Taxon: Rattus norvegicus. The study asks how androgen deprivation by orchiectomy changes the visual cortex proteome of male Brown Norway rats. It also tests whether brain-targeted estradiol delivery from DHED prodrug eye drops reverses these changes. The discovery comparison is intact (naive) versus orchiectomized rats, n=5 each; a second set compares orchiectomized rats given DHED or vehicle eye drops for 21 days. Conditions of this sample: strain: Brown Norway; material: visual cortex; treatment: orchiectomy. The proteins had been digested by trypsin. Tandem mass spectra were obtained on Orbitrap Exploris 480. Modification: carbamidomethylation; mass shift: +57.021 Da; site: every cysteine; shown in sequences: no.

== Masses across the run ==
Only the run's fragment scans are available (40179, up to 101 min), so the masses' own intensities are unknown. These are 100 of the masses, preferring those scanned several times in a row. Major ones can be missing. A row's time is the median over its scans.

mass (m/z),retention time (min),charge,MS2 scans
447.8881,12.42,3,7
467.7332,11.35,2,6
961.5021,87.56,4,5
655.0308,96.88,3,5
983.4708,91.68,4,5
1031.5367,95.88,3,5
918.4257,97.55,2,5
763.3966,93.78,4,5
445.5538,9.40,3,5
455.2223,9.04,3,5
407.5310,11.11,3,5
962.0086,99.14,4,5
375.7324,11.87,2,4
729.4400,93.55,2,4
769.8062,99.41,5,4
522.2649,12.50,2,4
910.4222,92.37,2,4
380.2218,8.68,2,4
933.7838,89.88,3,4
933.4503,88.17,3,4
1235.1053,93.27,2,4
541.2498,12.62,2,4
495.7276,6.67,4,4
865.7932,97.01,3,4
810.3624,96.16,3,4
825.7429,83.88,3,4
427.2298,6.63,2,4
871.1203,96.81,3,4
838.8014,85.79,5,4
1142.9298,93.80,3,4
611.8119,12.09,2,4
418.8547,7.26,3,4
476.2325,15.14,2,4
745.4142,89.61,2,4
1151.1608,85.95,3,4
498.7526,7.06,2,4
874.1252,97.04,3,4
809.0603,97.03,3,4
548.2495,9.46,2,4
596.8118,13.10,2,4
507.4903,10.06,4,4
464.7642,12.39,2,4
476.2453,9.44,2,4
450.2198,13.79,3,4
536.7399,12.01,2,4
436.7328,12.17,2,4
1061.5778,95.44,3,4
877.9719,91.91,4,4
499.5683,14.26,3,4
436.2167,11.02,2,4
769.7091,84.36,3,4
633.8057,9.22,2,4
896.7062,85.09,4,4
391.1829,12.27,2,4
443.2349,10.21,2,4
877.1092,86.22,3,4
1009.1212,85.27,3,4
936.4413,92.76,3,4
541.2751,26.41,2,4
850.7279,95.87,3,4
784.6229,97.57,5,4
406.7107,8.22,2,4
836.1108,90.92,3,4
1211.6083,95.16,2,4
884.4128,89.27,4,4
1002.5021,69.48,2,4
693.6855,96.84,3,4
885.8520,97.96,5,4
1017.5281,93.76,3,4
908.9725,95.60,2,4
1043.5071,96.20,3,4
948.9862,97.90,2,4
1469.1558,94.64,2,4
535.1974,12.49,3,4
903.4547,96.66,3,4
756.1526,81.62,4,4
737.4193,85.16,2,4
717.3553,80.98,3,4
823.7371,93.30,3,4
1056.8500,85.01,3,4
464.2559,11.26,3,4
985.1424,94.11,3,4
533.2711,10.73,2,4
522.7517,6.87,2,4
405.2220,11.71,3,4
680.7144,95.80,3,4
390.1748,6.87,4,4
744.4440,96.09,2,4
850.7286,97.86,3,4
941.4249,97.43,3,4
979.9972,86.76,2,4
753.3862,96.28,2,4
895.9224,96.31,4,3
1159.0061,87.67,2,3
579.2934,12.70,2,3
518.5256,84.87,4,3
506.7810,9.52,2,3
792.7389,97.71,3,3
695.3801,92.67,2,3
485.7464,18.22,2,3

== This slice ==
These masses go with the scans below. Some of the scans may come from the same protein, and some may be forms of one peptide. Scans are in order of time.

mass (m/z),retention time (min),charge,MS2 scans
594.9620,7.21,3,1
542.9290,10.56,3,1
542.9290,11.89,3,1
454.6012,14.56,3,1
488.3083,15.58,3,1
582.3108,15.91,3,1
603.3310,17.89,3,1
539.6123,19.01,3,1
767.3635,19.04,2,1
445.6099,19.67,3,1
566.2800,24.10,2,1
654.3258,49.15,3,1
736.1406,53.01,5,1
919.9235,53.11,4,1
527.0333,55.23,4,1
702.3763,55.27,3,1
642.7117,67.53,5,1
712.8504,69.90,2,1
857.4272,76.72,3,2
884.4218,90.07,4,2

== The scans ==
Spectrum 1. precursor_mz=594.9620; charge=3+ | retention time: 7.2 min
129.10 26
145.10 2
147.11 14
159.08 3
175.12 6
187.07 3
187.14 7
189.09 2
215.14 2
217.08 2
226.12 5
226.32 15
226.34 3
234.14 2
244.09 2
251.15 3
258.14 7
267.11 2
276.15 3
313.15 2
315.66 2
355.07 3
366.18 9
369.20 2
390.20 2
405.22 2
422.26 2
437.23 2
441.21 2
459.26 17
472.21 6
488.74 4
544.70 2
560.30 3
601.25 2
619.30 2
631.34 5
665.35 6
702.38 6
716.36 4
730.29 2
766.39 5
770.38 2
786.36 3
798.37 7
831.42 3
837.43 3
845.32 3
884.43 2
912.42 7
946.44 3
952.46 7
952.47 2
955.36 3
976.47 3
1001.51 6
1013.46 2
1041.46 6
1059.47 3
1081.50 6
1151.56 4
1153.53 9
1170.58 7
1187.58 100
Top candidate: RKHNETADEAATPQSK
Chance of being right: 99%
Other possibilities: -
Matched peaks:
147.11: y1+
234.14: y2+
459.26: y4+
560.30: y5+
631.34: y6+
702.38: y7+
831.42: y8+
946.44: y9+
422.26: b3+
665.35: b5+
766.39: b6+
837.43: b7+
952.46: b8+
1081.50: b9+
129.10: y1-H2O+
313.15: int PQS
Further peaks fit a co-eluting peptide: GEERPTQNEK/2 at m/z 594.29, with b2+ 187.07, y2+ 276.15, y3+ 390.20, b4+ 472.21, y5+ 619.30, y6+ 716.36, b7+ 798.37, b8+ 912.42, y8+ 1001.51, b9+ 1041.46

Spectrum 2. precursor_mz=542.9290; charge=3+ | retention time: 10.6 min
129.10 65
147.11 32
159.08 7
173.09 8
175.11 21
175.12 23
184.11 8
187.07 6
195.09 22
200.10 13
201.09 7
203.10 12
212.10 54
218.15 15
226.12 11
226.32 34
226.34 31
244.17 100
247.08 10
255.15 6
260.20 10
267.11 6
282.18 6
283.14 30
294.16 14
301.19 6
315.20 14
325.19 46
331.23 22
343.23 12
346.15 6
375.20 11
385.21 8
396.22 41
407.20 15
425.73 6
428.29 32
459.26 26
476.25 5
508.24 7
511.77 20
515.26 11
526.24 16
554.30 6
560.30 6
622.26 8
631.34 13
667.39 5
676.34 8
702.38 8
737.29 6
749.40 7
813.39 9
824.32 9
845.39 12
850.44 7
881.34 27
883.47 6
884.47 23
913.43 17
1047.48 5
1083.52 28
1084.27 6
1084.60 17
Against scan 1, the neutral mass is about 156.10 Da lighter. The peaks in common include scan 1's y1+, y4+, y5+, y6+ and y7+.
Top candidate: KHNETADEAATPQSK
Chance of being right: 90%
Other possibilities: -
Matched peaks:
147.11: y1+
459.26: y4+
560.30: y5+
631.34: y6+
702.38: y7+
129.10: y1-H2O+
173.09: y3-NH3++

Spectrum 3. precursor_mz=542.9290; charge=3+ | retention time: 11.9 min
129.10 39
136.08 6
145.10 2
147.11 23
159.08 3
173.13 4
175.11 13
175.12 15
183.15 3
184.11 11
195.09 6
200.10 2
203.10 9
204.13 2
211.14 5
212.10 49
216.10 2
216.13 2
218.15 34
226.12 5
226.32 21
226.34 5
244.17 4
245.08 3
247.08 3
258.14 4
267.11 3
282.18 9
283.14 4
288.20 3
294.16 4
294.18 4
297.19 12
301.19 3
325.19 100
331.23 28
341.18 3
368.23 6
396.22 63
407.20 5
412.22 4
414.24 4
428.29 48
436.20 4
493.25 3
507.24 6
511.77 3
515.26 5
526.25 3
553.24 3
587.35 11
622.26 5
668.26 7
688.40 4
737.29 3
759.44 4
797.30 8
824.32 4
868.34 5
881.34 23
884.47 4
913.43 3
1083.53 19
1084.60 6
Top candidate: HNETADEAATPQSKK
Chance of being right: 90%
Other possibilities: -
Matched peaks:
147.11: y1+
587.35: y5+
294.18: y5++
688.40: y6+
759.44: y7+
553.24: b5+
668.26: b6+
797.30: b7+
868.34: b8+
129.10: y1-H2O+

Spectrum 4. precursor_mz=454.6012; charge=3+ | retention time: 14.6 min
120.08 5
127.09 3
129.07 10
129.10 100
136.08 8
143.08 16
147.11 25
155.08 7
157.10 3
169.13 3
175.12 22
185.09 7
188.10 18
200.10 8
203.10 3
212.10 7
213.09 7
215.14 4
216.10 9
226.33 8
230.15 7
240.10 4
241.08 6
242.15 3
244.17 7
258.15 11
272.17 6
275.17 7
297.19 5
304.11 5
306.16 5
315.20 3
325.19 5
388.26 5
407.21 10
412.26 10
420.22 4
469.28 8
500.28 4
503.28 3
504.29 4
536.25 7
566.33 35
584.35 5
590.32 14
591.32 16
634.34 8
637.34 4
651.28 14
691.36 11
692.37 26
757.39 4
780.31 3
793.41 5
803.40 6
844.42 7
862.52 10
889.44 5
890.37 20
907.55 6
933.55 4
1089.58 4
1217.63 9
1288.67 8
Top candidate: AQTKAPAKPGPPAK
Chance of being right: 99%
Other possibilities: -
Matched peaks:
147.11: y1+
315.20: y3+
412.26: y4+
469.28: y5+
566.33: y6+
862.52: y9+
933.55: y10+
200.10: b2+
500.28: b5+
129.10: y1-H2O+
297.19: y3-H2O+
Further peaks fit a co-eluting peptide: QEDETMR/2 at m/z 454.69, with y1+ 175.12, y2+ 306.16, y3+ 407.21, y4+ 536.25, y5+ 651.28, y6+ 780.31

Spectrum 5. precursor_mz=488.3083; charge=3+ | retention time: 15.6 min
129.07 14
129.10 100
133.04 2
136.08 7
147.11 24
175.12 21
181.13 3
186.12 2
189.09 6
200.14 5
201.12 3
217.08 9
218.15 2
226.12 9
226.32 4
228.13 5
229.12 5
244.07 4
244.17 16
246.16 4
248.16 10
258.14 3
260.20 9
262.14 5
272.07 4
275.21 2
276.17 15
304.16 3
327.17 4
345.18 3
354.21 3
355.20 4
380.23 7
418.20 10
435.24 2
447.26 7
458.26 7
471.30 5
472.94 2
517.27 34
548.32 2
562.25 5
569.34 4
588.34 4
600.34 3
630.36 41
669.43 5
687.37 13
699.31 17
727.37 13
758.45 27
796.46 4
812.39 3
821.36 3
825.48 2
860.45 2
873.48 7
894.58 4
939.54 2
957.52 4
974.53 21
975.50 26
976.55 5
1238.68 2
Top candidate: KAAGAAVPKPTPVKK
Chance of being right: 90%
Other possibilities: -
Matched peaks:
147.11: y1+
275.21: y2+
669.43: y6+
894.58: y8+
200.14: b2+
569.34: b7+
129.10: y1-H2O+
276.17: b7-H2O++

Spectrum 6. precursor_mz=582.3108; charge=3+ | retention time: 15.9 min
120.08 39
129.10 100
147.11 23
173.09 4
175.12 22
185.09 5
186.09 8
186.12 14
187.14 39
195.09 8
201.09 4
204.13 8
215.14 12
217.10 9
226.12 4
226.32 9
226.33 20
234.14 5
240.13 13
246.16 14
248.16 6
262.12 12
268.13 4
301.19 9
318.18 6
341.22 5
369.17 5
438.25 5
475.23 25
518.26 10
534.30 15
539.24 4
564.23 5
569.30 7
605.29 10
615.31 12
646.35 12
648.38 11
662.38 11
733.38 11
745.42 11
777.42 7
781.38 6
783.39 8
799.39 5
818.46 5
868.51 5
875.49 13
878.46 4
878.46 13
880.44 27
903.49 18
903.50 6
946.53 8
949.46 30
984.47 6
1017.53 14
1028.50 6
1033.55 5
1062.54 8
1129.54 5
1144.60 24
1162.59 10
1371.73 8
Top candidate: KTGSPGSPSAGGVQSTAKK
Chance of being right: 90%
Other possibilities: -
Matched peaks:
147.11: y1+
662.38: y6+
818.46: y8+
875.49: y9+
438.25: y9++
946.53: y10+
1033.55: y11+
1371.73: y15+
615.31: b7+
799.39: b9+
984.47: b12+
129.10: y1-H2O+
781.38: b9-H2O+

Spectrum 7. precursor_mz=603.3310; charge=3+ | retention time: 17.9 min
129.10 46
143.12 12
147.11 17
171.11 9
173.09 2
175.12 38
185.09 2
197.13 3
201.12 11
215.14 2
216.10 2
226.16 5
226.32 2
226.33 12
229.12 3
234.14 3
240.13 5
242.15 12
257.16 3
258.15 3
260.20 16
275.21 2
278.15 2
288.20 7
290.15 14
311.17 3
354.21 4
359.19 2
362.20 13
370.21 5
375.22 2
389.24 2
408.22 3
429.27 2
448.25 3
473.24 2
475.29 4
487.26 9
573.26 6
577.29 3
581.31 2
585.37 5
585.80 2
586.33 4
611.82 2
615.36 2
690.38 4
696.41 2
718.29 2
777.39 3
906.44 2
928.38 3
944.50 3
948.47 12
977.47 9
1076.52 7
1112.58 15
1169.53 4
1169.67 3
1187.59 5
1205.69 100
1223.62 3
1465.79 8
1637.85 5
Top candidate: AVATPKQPAGSGQKPQSR
Chance of being right: 90%
Other possibilities: -
Matched peaks:
175.12: y1+
487.26: y4+
615.36: y5+
944.50: y9+
1112.58: y11+
1465.79: y14+
171.11: b2+
242.15: b3+
696.41: b7+
1223.62: y12-NH3+
611.82: y12-H2O++
143.12: a2+
216.10: int AGS
354.21: int PKQ
Further peaks fit a co-eluting peptide: EVAENCKDIK/2 at m/z 603.29, with y1+ 147.11, b2+ 229.12, y2+ 260.20, y3+ 375.22, y6+ 777.39, y7+ 906.44, y8+ 977.47

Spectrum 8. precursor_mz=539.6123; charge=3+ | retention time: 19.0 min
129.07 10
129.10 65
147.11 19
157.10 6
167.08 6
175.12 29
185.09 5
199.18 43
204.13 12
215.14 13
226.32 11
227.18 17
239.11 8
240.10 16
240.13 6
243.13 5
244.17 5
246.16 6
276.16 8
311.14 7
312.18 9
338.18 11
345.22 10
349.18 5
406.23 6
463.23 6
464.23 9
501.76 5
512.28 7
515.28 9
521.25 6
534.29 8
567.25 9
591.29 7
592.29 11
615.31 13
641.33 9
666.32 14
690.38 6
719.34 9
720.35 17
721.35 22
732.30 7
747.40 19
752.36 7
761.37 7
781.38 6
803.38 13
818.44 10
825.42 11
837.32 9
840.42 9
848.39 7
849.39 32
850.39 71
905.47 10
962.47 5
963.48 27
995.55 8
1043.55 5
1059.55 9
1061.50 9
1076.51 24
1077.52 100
Relative to scan 6, this peptide measures about 128.10 Da lighter. Shared peaks include that scan's b7+ and y1+. Shifted by that mass: scan 6's y6+ to 534.29 (y5+ here), y8+ to 690.38 (y7+ here), y9+ to 747.40 (y8+ here), y10+ to 818.44 (y9+ here), y11+ to 905.47 (y10+ here).
Top candidate: KTGSPGSPSAGGVQSTAK
Chance of being right: 90%
Other possibilities: -
Matched peaks:
147.11: y1+
406.23: y4+
534.29: y5+
690.38: y7+
747.40: y8+
818.44: y9+
905.47: y10+
501.76: y11++
615.31: b7+
464.23: b11++
129.10: y1-H2O+
781.38: b9-H2O+

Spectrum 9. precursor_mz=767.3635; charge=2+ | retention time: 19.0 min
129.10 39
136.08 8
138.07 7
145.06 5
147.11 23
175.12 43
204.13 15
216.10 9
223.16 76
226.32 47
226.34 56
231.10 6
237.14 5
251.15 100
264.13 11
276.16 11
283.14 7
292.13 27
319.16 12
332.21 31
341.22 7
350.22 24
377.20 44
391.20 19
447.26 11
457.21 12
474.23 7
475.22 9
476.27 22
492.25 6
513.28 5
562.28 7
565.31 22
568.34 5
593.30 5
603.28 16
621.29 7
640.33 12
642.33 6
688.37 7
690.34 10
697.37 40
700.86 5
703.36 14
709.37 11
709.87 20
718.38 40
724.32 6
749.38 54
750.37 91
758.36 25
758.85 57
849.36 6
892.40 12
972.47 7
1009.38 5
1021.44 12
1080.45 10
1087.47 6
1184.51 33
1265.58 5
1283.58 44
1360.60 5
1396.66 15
Top candidate: HLVYESDQDKDGK
Chance of being right: 99%
Other possibilities: -
Matched peaks:
147.11: y1+
204.13: y2+
319.16: y3+
447.26: y4+
562.28: y5+
690.34: y6+
892.40: y8+
1021.44: y9+
1184.51: y10+
1283.58: y11+
1396.66: y12+
251.15: b2+
350.22: b3+
513.28: b4+
642.33: b5+
1087.47: b9+
129.10: y1-H2O+
332.21: b3-H2O+
223.16: a2+
758.36: prec-H2O++
758.85: prec-NH3++
136.08: immonium Y

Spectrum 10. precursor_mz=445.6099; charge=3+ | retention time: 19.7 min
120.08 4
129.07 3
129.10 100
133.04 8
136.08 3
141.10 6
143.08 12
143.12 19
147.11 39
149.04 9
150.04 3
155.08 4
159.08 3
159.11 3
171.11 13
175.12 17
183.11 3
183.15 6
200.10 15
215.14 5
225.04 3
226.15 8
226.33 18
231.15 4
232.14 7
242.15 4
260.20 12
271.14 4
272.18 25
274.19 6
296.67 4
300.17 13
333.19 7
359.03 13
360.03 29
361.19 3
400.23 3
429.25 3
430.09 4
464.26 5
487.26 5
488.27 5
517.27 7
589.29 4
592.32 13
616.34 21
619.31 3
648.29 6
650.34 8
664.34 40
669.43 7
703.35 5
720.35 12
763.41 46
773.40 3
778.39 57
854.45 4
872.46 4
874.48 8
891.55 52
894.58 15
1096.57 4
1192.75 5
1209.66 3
Compared with scan 5, the neutral mass is about 128.10 Da lighter. The peaks in common include that scan's y1+, y6+ and y8+.
Top candidate: AAGAAVPKPTPVKK
Chance of being right: 90%
Other possibilities: -
Matched peaks:
147.11: y1+
669.43: y6+
894.58: y8+
1192.75: y12+
143.08: b2+
200.10: b3+
271.14: b4+
129.10: y1-H2O+

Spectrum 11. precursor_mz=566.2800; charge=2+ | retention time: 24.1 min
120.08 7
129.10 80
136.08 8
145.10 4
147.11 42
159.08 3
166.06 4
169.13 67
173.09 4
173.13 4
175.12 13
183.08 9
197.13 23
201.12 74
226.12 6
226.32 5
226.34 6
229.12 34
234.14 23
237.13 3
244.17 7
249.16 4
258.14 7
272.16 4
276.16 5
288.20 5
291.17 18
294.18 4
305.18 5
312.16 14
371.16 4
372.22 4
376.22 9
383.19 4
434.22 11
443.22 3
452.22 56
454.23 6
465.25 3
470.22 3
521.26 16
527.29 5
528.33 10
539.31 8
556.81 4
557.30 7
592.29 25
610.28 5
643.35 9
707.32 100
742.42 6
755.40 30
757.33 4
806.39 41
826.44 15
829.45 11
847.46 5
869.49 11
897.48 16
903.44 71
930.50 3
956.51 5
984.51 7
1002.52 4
Top candidate: VEPVDASGTEK
Chance of being right: 99%
Other possibilities: -
Matched peaks:
147.11: y1+
276.16: y2+
434.22: y4+
521.26: y5+
592.29: y6+
707.32: y7+
806.39: y8+
903.44: y9+
452.22: y9++
229.12: b2+
129.10: y1-H2O+
258.14: y2-H2O+
443.22: y9-H2O++
201.12: a2+
159.08: int AS
169.13: int PV-CO
197.13: int PV
312.16: int PVD
383.19: int PVDA
470.22: int PVDAS
Further peaks fit a co-eluting peptide: RLQELDAASK/2 at m/z 565.81, with y2+ 234.14, y3+ 305.18, y4+ 376.22, b4+ 527.29, b6+ 755.40, b7+ 826.44, b8+ 897.48, b9+ 984.51

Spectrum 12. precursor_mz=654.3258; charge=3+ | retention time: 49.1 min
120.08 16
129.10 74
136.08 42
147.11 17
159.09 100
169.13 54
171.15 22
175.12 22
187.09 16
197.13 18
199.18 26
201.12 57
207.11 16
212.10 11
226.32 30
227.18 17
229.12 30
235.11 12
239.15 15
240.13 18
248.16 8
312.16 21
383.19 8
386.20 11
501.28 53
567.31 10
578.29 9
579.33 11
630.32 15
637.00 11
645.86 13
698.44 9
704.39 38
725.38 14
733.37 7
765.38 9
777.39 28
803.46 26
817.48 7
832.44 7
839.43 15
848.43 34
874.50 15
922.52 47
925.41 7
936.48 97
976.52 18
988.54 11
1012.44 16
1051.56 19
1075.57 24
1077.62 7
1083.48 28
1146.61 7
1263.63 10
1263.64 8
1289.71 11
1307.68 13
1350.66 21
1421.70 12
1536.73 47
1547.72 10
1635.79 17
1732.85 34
Against scan 11, this peptide measures about 829.41 Da heavier. The peaks in common include scan 11's b2+. Shifted by that mass: that scan's y1+ to 976.52 (y9+ here), y4+ to 1263.63 (y12+ here), y5+ to 1350.66 (y13+ here), y6+ to 1421.70 (y14+ here), y7+ to 1536.73 (y15+ here).
Top candidate: VEPVDASGTEKAFEPATGR
Chance of being right: 99%
Other possibilities: -
Matched peaks:
175.12: y1+
501.28: y5+
630.32: y6+
777.39: y7+
848.43: y8+
976.52: y9+
1263.63: y12+
1350.66: y13+
1421.70: y14+
1536.73: y15+
1635.79: y16+
1732.85: y17+
578.29: y17+++
229.12: b2+
201.12: a2+
312.16: int PVD
383.19: int PVDA
120.08: immonium F

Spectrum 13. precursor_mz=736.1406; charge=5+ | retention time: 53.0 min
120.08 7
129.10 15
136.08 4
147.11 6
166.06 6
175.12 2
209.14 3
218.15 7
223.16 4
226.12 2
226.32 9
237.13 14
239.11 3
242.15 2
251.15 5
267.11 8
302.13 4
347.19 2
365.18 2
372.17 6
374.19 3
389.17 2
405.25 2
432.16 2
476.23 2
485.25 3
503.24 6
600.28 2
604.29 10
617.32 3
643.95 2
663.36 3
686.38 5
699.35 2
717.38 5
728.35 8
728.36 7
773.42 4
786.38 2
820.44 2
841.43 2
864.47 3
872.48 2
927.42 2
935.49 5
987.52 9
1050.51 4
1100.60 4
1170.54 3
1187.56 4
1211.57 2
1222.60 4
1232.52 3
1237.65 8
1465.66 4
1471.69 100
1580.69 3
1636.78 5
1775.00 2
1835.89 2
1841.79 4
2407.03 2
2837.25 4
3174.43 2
Top candidate: VHHEPQLSDKVHNDAQNFDYDHDAFLGAEEAK
Chance of being right: 99%
Other possibilities: -
Matched peaks:
147.11: y1+
218.15: y2+
347.19: y3+
476.23: y4+
604.29: y6+
717.38: y7+
935.49: y9+
1050.51: y10+
1187.56: y11+
1465.66: y13+
1580.69: y14+
1841.79: y16+
2407.03: y21+
3174.43: y28+
237.13: b2+
374.19: b3+
503.24: b4+
728.35: b6+
841.43: b7+
1636.78: b14+
1835.89: b16+
129.10: y1-H2O+
1170.54: y11-NH3+
209.14: a2+
242.15: int LGA
120.08: immonium F
136.08: immonium Y

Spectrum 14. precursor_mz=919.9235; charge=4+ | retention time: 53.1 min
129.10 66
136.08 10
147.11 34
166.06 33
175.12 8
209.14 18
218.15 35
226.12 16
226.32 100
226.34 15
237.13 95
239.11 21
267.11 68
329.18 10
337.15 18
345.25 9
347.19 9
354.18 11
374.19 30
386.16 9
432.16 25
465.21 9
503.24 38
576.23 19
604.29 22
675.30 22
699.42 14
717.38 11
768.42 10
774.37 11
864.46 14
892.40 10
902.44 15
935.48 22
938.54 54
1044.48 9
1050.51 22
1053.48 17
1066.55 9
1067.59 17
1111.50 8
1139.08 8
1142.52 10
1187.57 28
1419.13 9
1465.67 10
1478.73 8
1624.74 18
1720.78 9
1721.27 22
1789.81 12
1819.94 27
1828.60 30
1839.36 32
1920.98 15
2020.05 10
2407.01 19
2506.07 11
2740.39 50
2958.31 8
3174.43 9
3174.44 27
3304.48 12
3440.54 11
Same neutral mass as scan 13, at another charge and at about the same time. Shared peaks include scan 13's y6+, y7+, y9+, y10+, y11+, y13+, y21+ and y28+.
Top candidate: VHHEPQLSDKVHNDAQNFDYDHDAFLGAEEAK
Chance of being right: 90%
Other possibilities: -
Matched peaks:
147.11: y1+
218.15: y2+
347.19: y3+
604.29: y6+
717.38: y7+
935.48: y9+
1050.51: y10+
1187.57: y11+
1465.67: y13+
2407.01: y21+
3174.44: y28+
3440.54: y30+
1720.78: y30++
237.13: b2+
374.19: b3+
503.24: b4+
129.10: y1-H2O+
329.18: y3-H2O+
1721.27: b30-H2O++
209.14: a2+
136.08: immonium Y

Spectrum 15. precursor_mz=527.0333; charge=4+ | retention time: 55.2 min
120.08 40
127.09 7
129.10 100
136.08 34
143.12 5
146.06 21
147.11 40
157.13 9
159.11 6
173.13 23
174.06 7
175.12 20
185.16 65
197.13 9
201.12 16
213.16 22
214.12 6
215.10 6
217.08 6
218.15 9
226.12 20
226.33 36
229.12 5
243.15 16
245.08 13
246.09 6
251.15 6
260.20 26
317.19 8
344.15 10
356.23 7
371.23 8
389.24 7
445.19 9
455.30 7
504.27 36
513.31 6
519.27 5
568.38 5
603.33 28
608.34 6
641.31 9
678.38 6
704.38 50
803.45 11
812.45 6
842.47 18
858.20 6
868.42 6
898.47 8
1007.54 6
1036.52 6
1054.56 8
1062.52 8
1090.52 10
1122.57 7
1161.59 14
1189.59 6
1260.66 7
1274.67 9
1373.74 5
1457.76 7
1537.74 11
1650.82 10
Top candidate: IVNKIDGDKDGFVTVDELK
Chance of being right: 99%
Other possibilities: -
Matched peaks:
147.11: y1+
260.20: y2+
389.24: y3+
504.27: y4+
603.33: y5+
704.38: y6+
803.45: y7+
1007.54: y9+
1122.57: y10+
1537.74: y14+
1650.82: y15+
213.16: b2+
455.30: b4+
568.38: b5+
129.10: y1-H2O+
371.23: y3-H2O+
185.16: a2+
344.15: int VDE
356.23: int NKI
445.19: int TVDE
120.08: immonium F

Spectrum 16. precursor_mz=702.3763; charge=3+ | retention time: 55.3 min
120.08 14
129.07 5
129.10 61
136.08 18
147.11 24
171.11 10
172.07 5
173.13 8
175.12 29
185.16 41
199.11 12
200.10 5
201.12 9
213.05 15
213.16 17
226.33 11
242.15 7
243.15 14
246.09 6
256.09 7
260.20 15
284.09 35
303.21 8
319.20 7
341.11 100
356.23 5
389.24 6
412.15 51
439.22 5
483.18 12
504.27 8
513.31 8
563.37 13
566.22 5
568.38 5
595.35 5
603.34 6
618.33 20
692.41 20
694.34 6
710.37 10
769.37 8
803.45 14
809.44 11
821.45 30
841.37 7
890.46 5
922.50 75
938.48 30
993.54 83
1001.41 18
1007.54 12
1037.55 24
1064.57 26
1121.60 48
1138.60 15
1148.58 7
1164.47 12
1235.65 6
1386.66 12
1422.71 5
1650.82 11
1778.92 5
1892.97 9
The same neutral mass as scan 15, at another charge and at about the same time. The peaks in common include scan 15's y1+, y2+, y3+, y4+, y5+, y7+, y9+ and y15+.
Top candidate: IVNKIDGDKDGFVTVDELK
Chance of being right: 99%
Other possibilities: -
Matched peaks:
147.11: y1+
260.20: y2+
389.24: y3+
504.27: y4+
603.34: y5+
803.45: y7+
1007.54: y9+
1422.71: y13+
769.37: y14++
1650.82: y15+
1778.92: y16+
1892.97: y17+
213.16: b2+
568.38: b5+
129.10: y1-H2O+
185.16: a2+
356.23: int NKI
120.08: immonium F

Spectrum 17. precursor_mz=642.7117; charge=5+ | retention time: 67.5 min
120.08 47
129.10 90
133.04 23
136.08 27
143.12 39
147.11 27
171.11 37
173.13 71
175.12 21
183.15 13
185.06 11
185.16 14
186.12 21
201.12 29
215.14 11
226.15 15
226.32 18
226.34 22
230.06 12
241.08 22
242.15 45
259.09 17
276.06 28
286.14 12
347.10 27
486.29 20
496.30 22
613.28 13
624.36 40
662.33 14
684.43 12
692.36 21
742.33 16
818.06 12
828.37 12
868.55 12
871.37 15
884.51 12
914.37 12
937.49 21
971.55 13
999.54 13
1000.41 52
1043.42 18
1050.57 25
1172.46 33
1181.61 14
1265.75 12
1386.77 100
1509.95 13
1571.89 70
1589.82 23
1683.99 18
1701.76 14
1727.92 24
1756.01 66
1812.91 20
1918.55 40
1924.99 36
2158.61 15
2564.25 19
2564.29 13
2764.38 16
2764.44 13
Top candidate: CDAVSILEKEHDYRDEHLDFIQAHLR
Chance of being right: 90%
Other possibilities: -
Matched peaks:
175.12: y1+
496.30: y4+
624.36: y5+
884.51: y7+
999.54: y8+
1812.91: y14+
2564.25: y20+
2764.38: y22+
276.06: b2+
347.10: b3+
133.04: a1+
120.08: immonium F
136.08: immonium Y

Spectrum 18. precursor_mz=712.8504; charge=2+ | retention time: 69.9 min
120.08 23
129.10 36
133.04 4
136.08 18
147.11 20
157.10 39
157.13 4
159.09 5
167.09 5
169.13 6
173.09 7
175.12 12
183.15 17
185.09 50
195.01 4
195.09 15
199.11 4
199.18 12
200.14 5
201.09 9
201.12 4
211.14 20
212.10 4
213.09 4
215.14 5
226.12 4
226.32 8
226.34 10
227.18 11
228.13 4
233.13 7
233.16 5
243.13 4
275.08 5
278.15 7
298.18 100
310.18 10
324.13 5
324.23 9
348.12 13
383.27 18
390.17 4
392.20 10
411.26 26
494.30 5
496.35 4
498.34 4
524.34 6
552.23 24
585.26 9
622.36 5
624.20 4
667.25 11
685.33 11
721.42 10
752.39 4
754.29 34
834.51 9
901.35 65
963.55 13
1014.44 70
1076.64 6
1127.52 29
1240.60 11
Top candidate: SPLIIFSDCNMK
Chance of being right: 99%
Other possibilities: -
Matched peaks:
147.11: y1+
278.15: y2+
392.20: y3+
552.23: y4+
667.25: y5+
754.29: y6+
901.35: y7+
1014.44: y8+
1127.52: y9+
1240.60: y10+
185.09: b2+
298.18: b3+
411.26: b4+
524.34: b5+
129.10: y1-H2O+
157.10: a2+
383.27: a4+
496.35: a5+
183.15: int PL-CO
199.18: int LI-CO
211.14: int PL
227.18: int LI
275.08: int CN
324.23: int PLI
120.08: immonium F
133.04: immonium C(cam)

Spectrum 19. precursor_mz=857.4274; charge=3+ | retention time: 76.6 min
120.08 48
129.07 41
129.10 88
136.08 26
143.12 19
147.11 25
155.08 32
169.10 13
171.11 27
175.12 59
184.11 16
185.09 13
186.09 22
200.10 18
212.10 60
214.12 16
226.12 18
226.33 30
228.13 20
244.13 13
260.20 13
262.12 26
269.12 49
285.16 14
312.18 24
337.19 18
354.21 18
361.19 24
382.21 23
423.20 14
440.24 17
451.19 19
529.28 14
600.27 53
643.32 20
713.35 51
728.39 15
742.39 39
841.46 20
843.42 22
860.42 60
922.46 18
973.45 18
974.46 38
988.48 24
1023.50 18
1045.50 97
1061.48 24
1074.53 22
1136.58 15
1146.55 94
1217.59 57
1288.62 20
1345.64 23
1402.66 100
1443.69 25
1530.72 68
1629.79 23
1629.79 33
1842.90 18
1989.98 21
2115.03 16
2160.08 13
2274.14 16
Top candidate: AGAPNGLFNVVQGGAATGQFLCQHR
Chance of being right: 99%
Other possibilities: -
Matched peaks:
175.12: y1+
312.18: y2+
440.24: y3+
600.27: y4+
713.35: y5+
860.42: y6+
988.48: y7+
1045.50: y8+
1146.55: y9+
1217.59: y10+
1288.62: y11+
1345.64: y12+
1402.66: y13+
1530.72: y14+
1629.79: y15+
1842.90: y17+
1989.98: y18+
2160.08: y20+
2274.14: y21+
129.07: b2+
200.10: b3+
451.19: b6-NH3+
143.12: int GL-CO
169.10: int AP
171.11: int GL
184.11: int PN-CO
186.09: int QG
212.10: int PN
214.12: int NV
226.12: int GAP
228.13: int VQ
244.13: int AAT
262.12: int FN
269.12: int PNG
285.16: int NGL
361.19: int FNV
382.21: int PNGL
529.28: int PNGLF
643.32: int PNGLFN
120.08: immonium F

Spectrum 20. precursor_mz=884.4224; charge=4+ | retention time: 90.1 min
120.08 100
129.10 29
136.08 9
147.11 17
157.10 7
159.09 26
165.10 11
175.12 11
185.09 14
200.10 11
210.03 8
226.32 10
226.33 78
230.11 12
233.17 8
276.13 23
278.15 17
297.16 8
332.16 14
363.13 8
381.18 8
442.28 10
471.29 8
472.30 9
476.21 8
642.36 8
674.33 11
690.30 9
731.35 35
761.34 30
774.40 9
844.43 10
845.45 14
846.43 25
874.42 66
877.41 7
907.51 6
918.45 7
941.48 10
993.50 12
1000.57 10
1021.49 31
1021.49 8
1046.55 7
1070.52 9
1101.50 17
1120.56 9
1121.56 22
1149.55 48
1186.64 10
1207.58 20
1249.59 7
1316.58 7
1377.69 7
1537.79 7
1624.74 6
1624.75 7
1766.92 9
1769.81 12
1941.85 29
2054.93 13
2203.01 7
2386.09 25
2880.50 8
Top candidate: no confident match
Seems to contain ions of: FRCPEALFQPSFLGMESCGIHETTFNSIMK/4 at m/z 884.41, with y1+ 147.11, y2+ 278.15, b5+ 690.30, b6+ 761.34, b7+ 874.42, y8+ 941.48, b8+ 1021.49, y9+ 1070.52, b9+ 1149.55, y10+ 1207.58, y12+ 1377.69, y14+ 1624.74, y17+ 1941.85, y18+ 2054.93, y21+ 2386.09

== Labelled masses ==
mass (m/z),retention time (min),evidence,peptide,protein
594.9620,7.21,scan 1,RKHNETADEAATPQSK,Nolc1
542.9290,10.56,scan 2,KHNETADEAATPQSK,Nolc1
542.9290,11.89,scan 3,HNETADEAATPQSKK,Nolc1
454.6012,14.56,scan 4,AQTKAPAKPGPPAK,Nolc1
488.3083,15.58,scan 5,KAAGAAVPKPTPVKK,Nolc1
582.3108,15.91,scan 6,KTGSPGSPSAGGVQSTAKK,Dync1li2
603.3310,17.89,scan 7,AVATPKQPAGSGQKPQSR,Nolc1
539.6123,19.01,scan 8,KTGSPGSPSAGGVQSTAK,Dync1li2
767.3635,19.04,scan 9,HLVYESDQDKDGK,Calu
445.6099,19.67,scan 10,AAGAAVPKPTPVKK,Nolc1
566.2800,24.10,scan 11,VEPVDASGTEK,Aldh9a1
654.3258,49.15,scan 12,VEPVDASGTEKAFEPATGR,Aldh9a1
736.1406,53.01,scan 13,VHHEPQLSDKVHNDAQNFDYDHDAFLGAEEAK,Calu
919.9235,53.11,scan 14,VHHEPQLSDKVHNDAQNFDYDHDAFLGAEEAK,Calu
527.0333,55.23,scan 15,IVNKIDGDKDGFVTVDELK,Calu
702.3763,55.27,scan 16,IVNKIDGDKDGFVTVDELK,Calu
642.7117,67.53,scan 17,CDAVSILEKEHDYRDEHLDFIQAHLR,Dync1li2
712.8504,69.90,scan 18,SPLIIFSDCNMK,Aldh9a1
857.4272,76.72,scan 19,AGAPNGLFNVVQGGAATGQFLCQHR,Aldh9a1
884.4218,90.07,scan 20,unassigned,-

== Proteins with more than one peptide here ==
- Scans 1, 2, 3, 4, 5, 7 and 10: 7 peptides of Nucleolar and coiled-body phosphoprotein 1 (Nolc1, P41777). These scans cover residues 201-214, 411-428, 502-516 and 591-607 of its 704 residues.
- Scans 6, 8 and 17: 3 peptides of Cytoplasmic dynein 1 light intermediate chain 2 (Dync1li2, Q62698). These scans cover residues 234-259 and 426-444 of its 497 residues.
- Scans 9, 13, 14, 15 and 16: 3 peptides of Calumenin (Calu, G3V6S3). These scans cover residues 28-59, 76-94 and 272-284 of its 315 residues.
- Scans 11, 12, 18 and 19: 4 peptides of 4-trimethylaminobutyraldehyde dehydrogenase (Aldh9a1, Q9JLJ3). These scans cover residues 20-38, 199-223 and 259-270 of its 494 residues.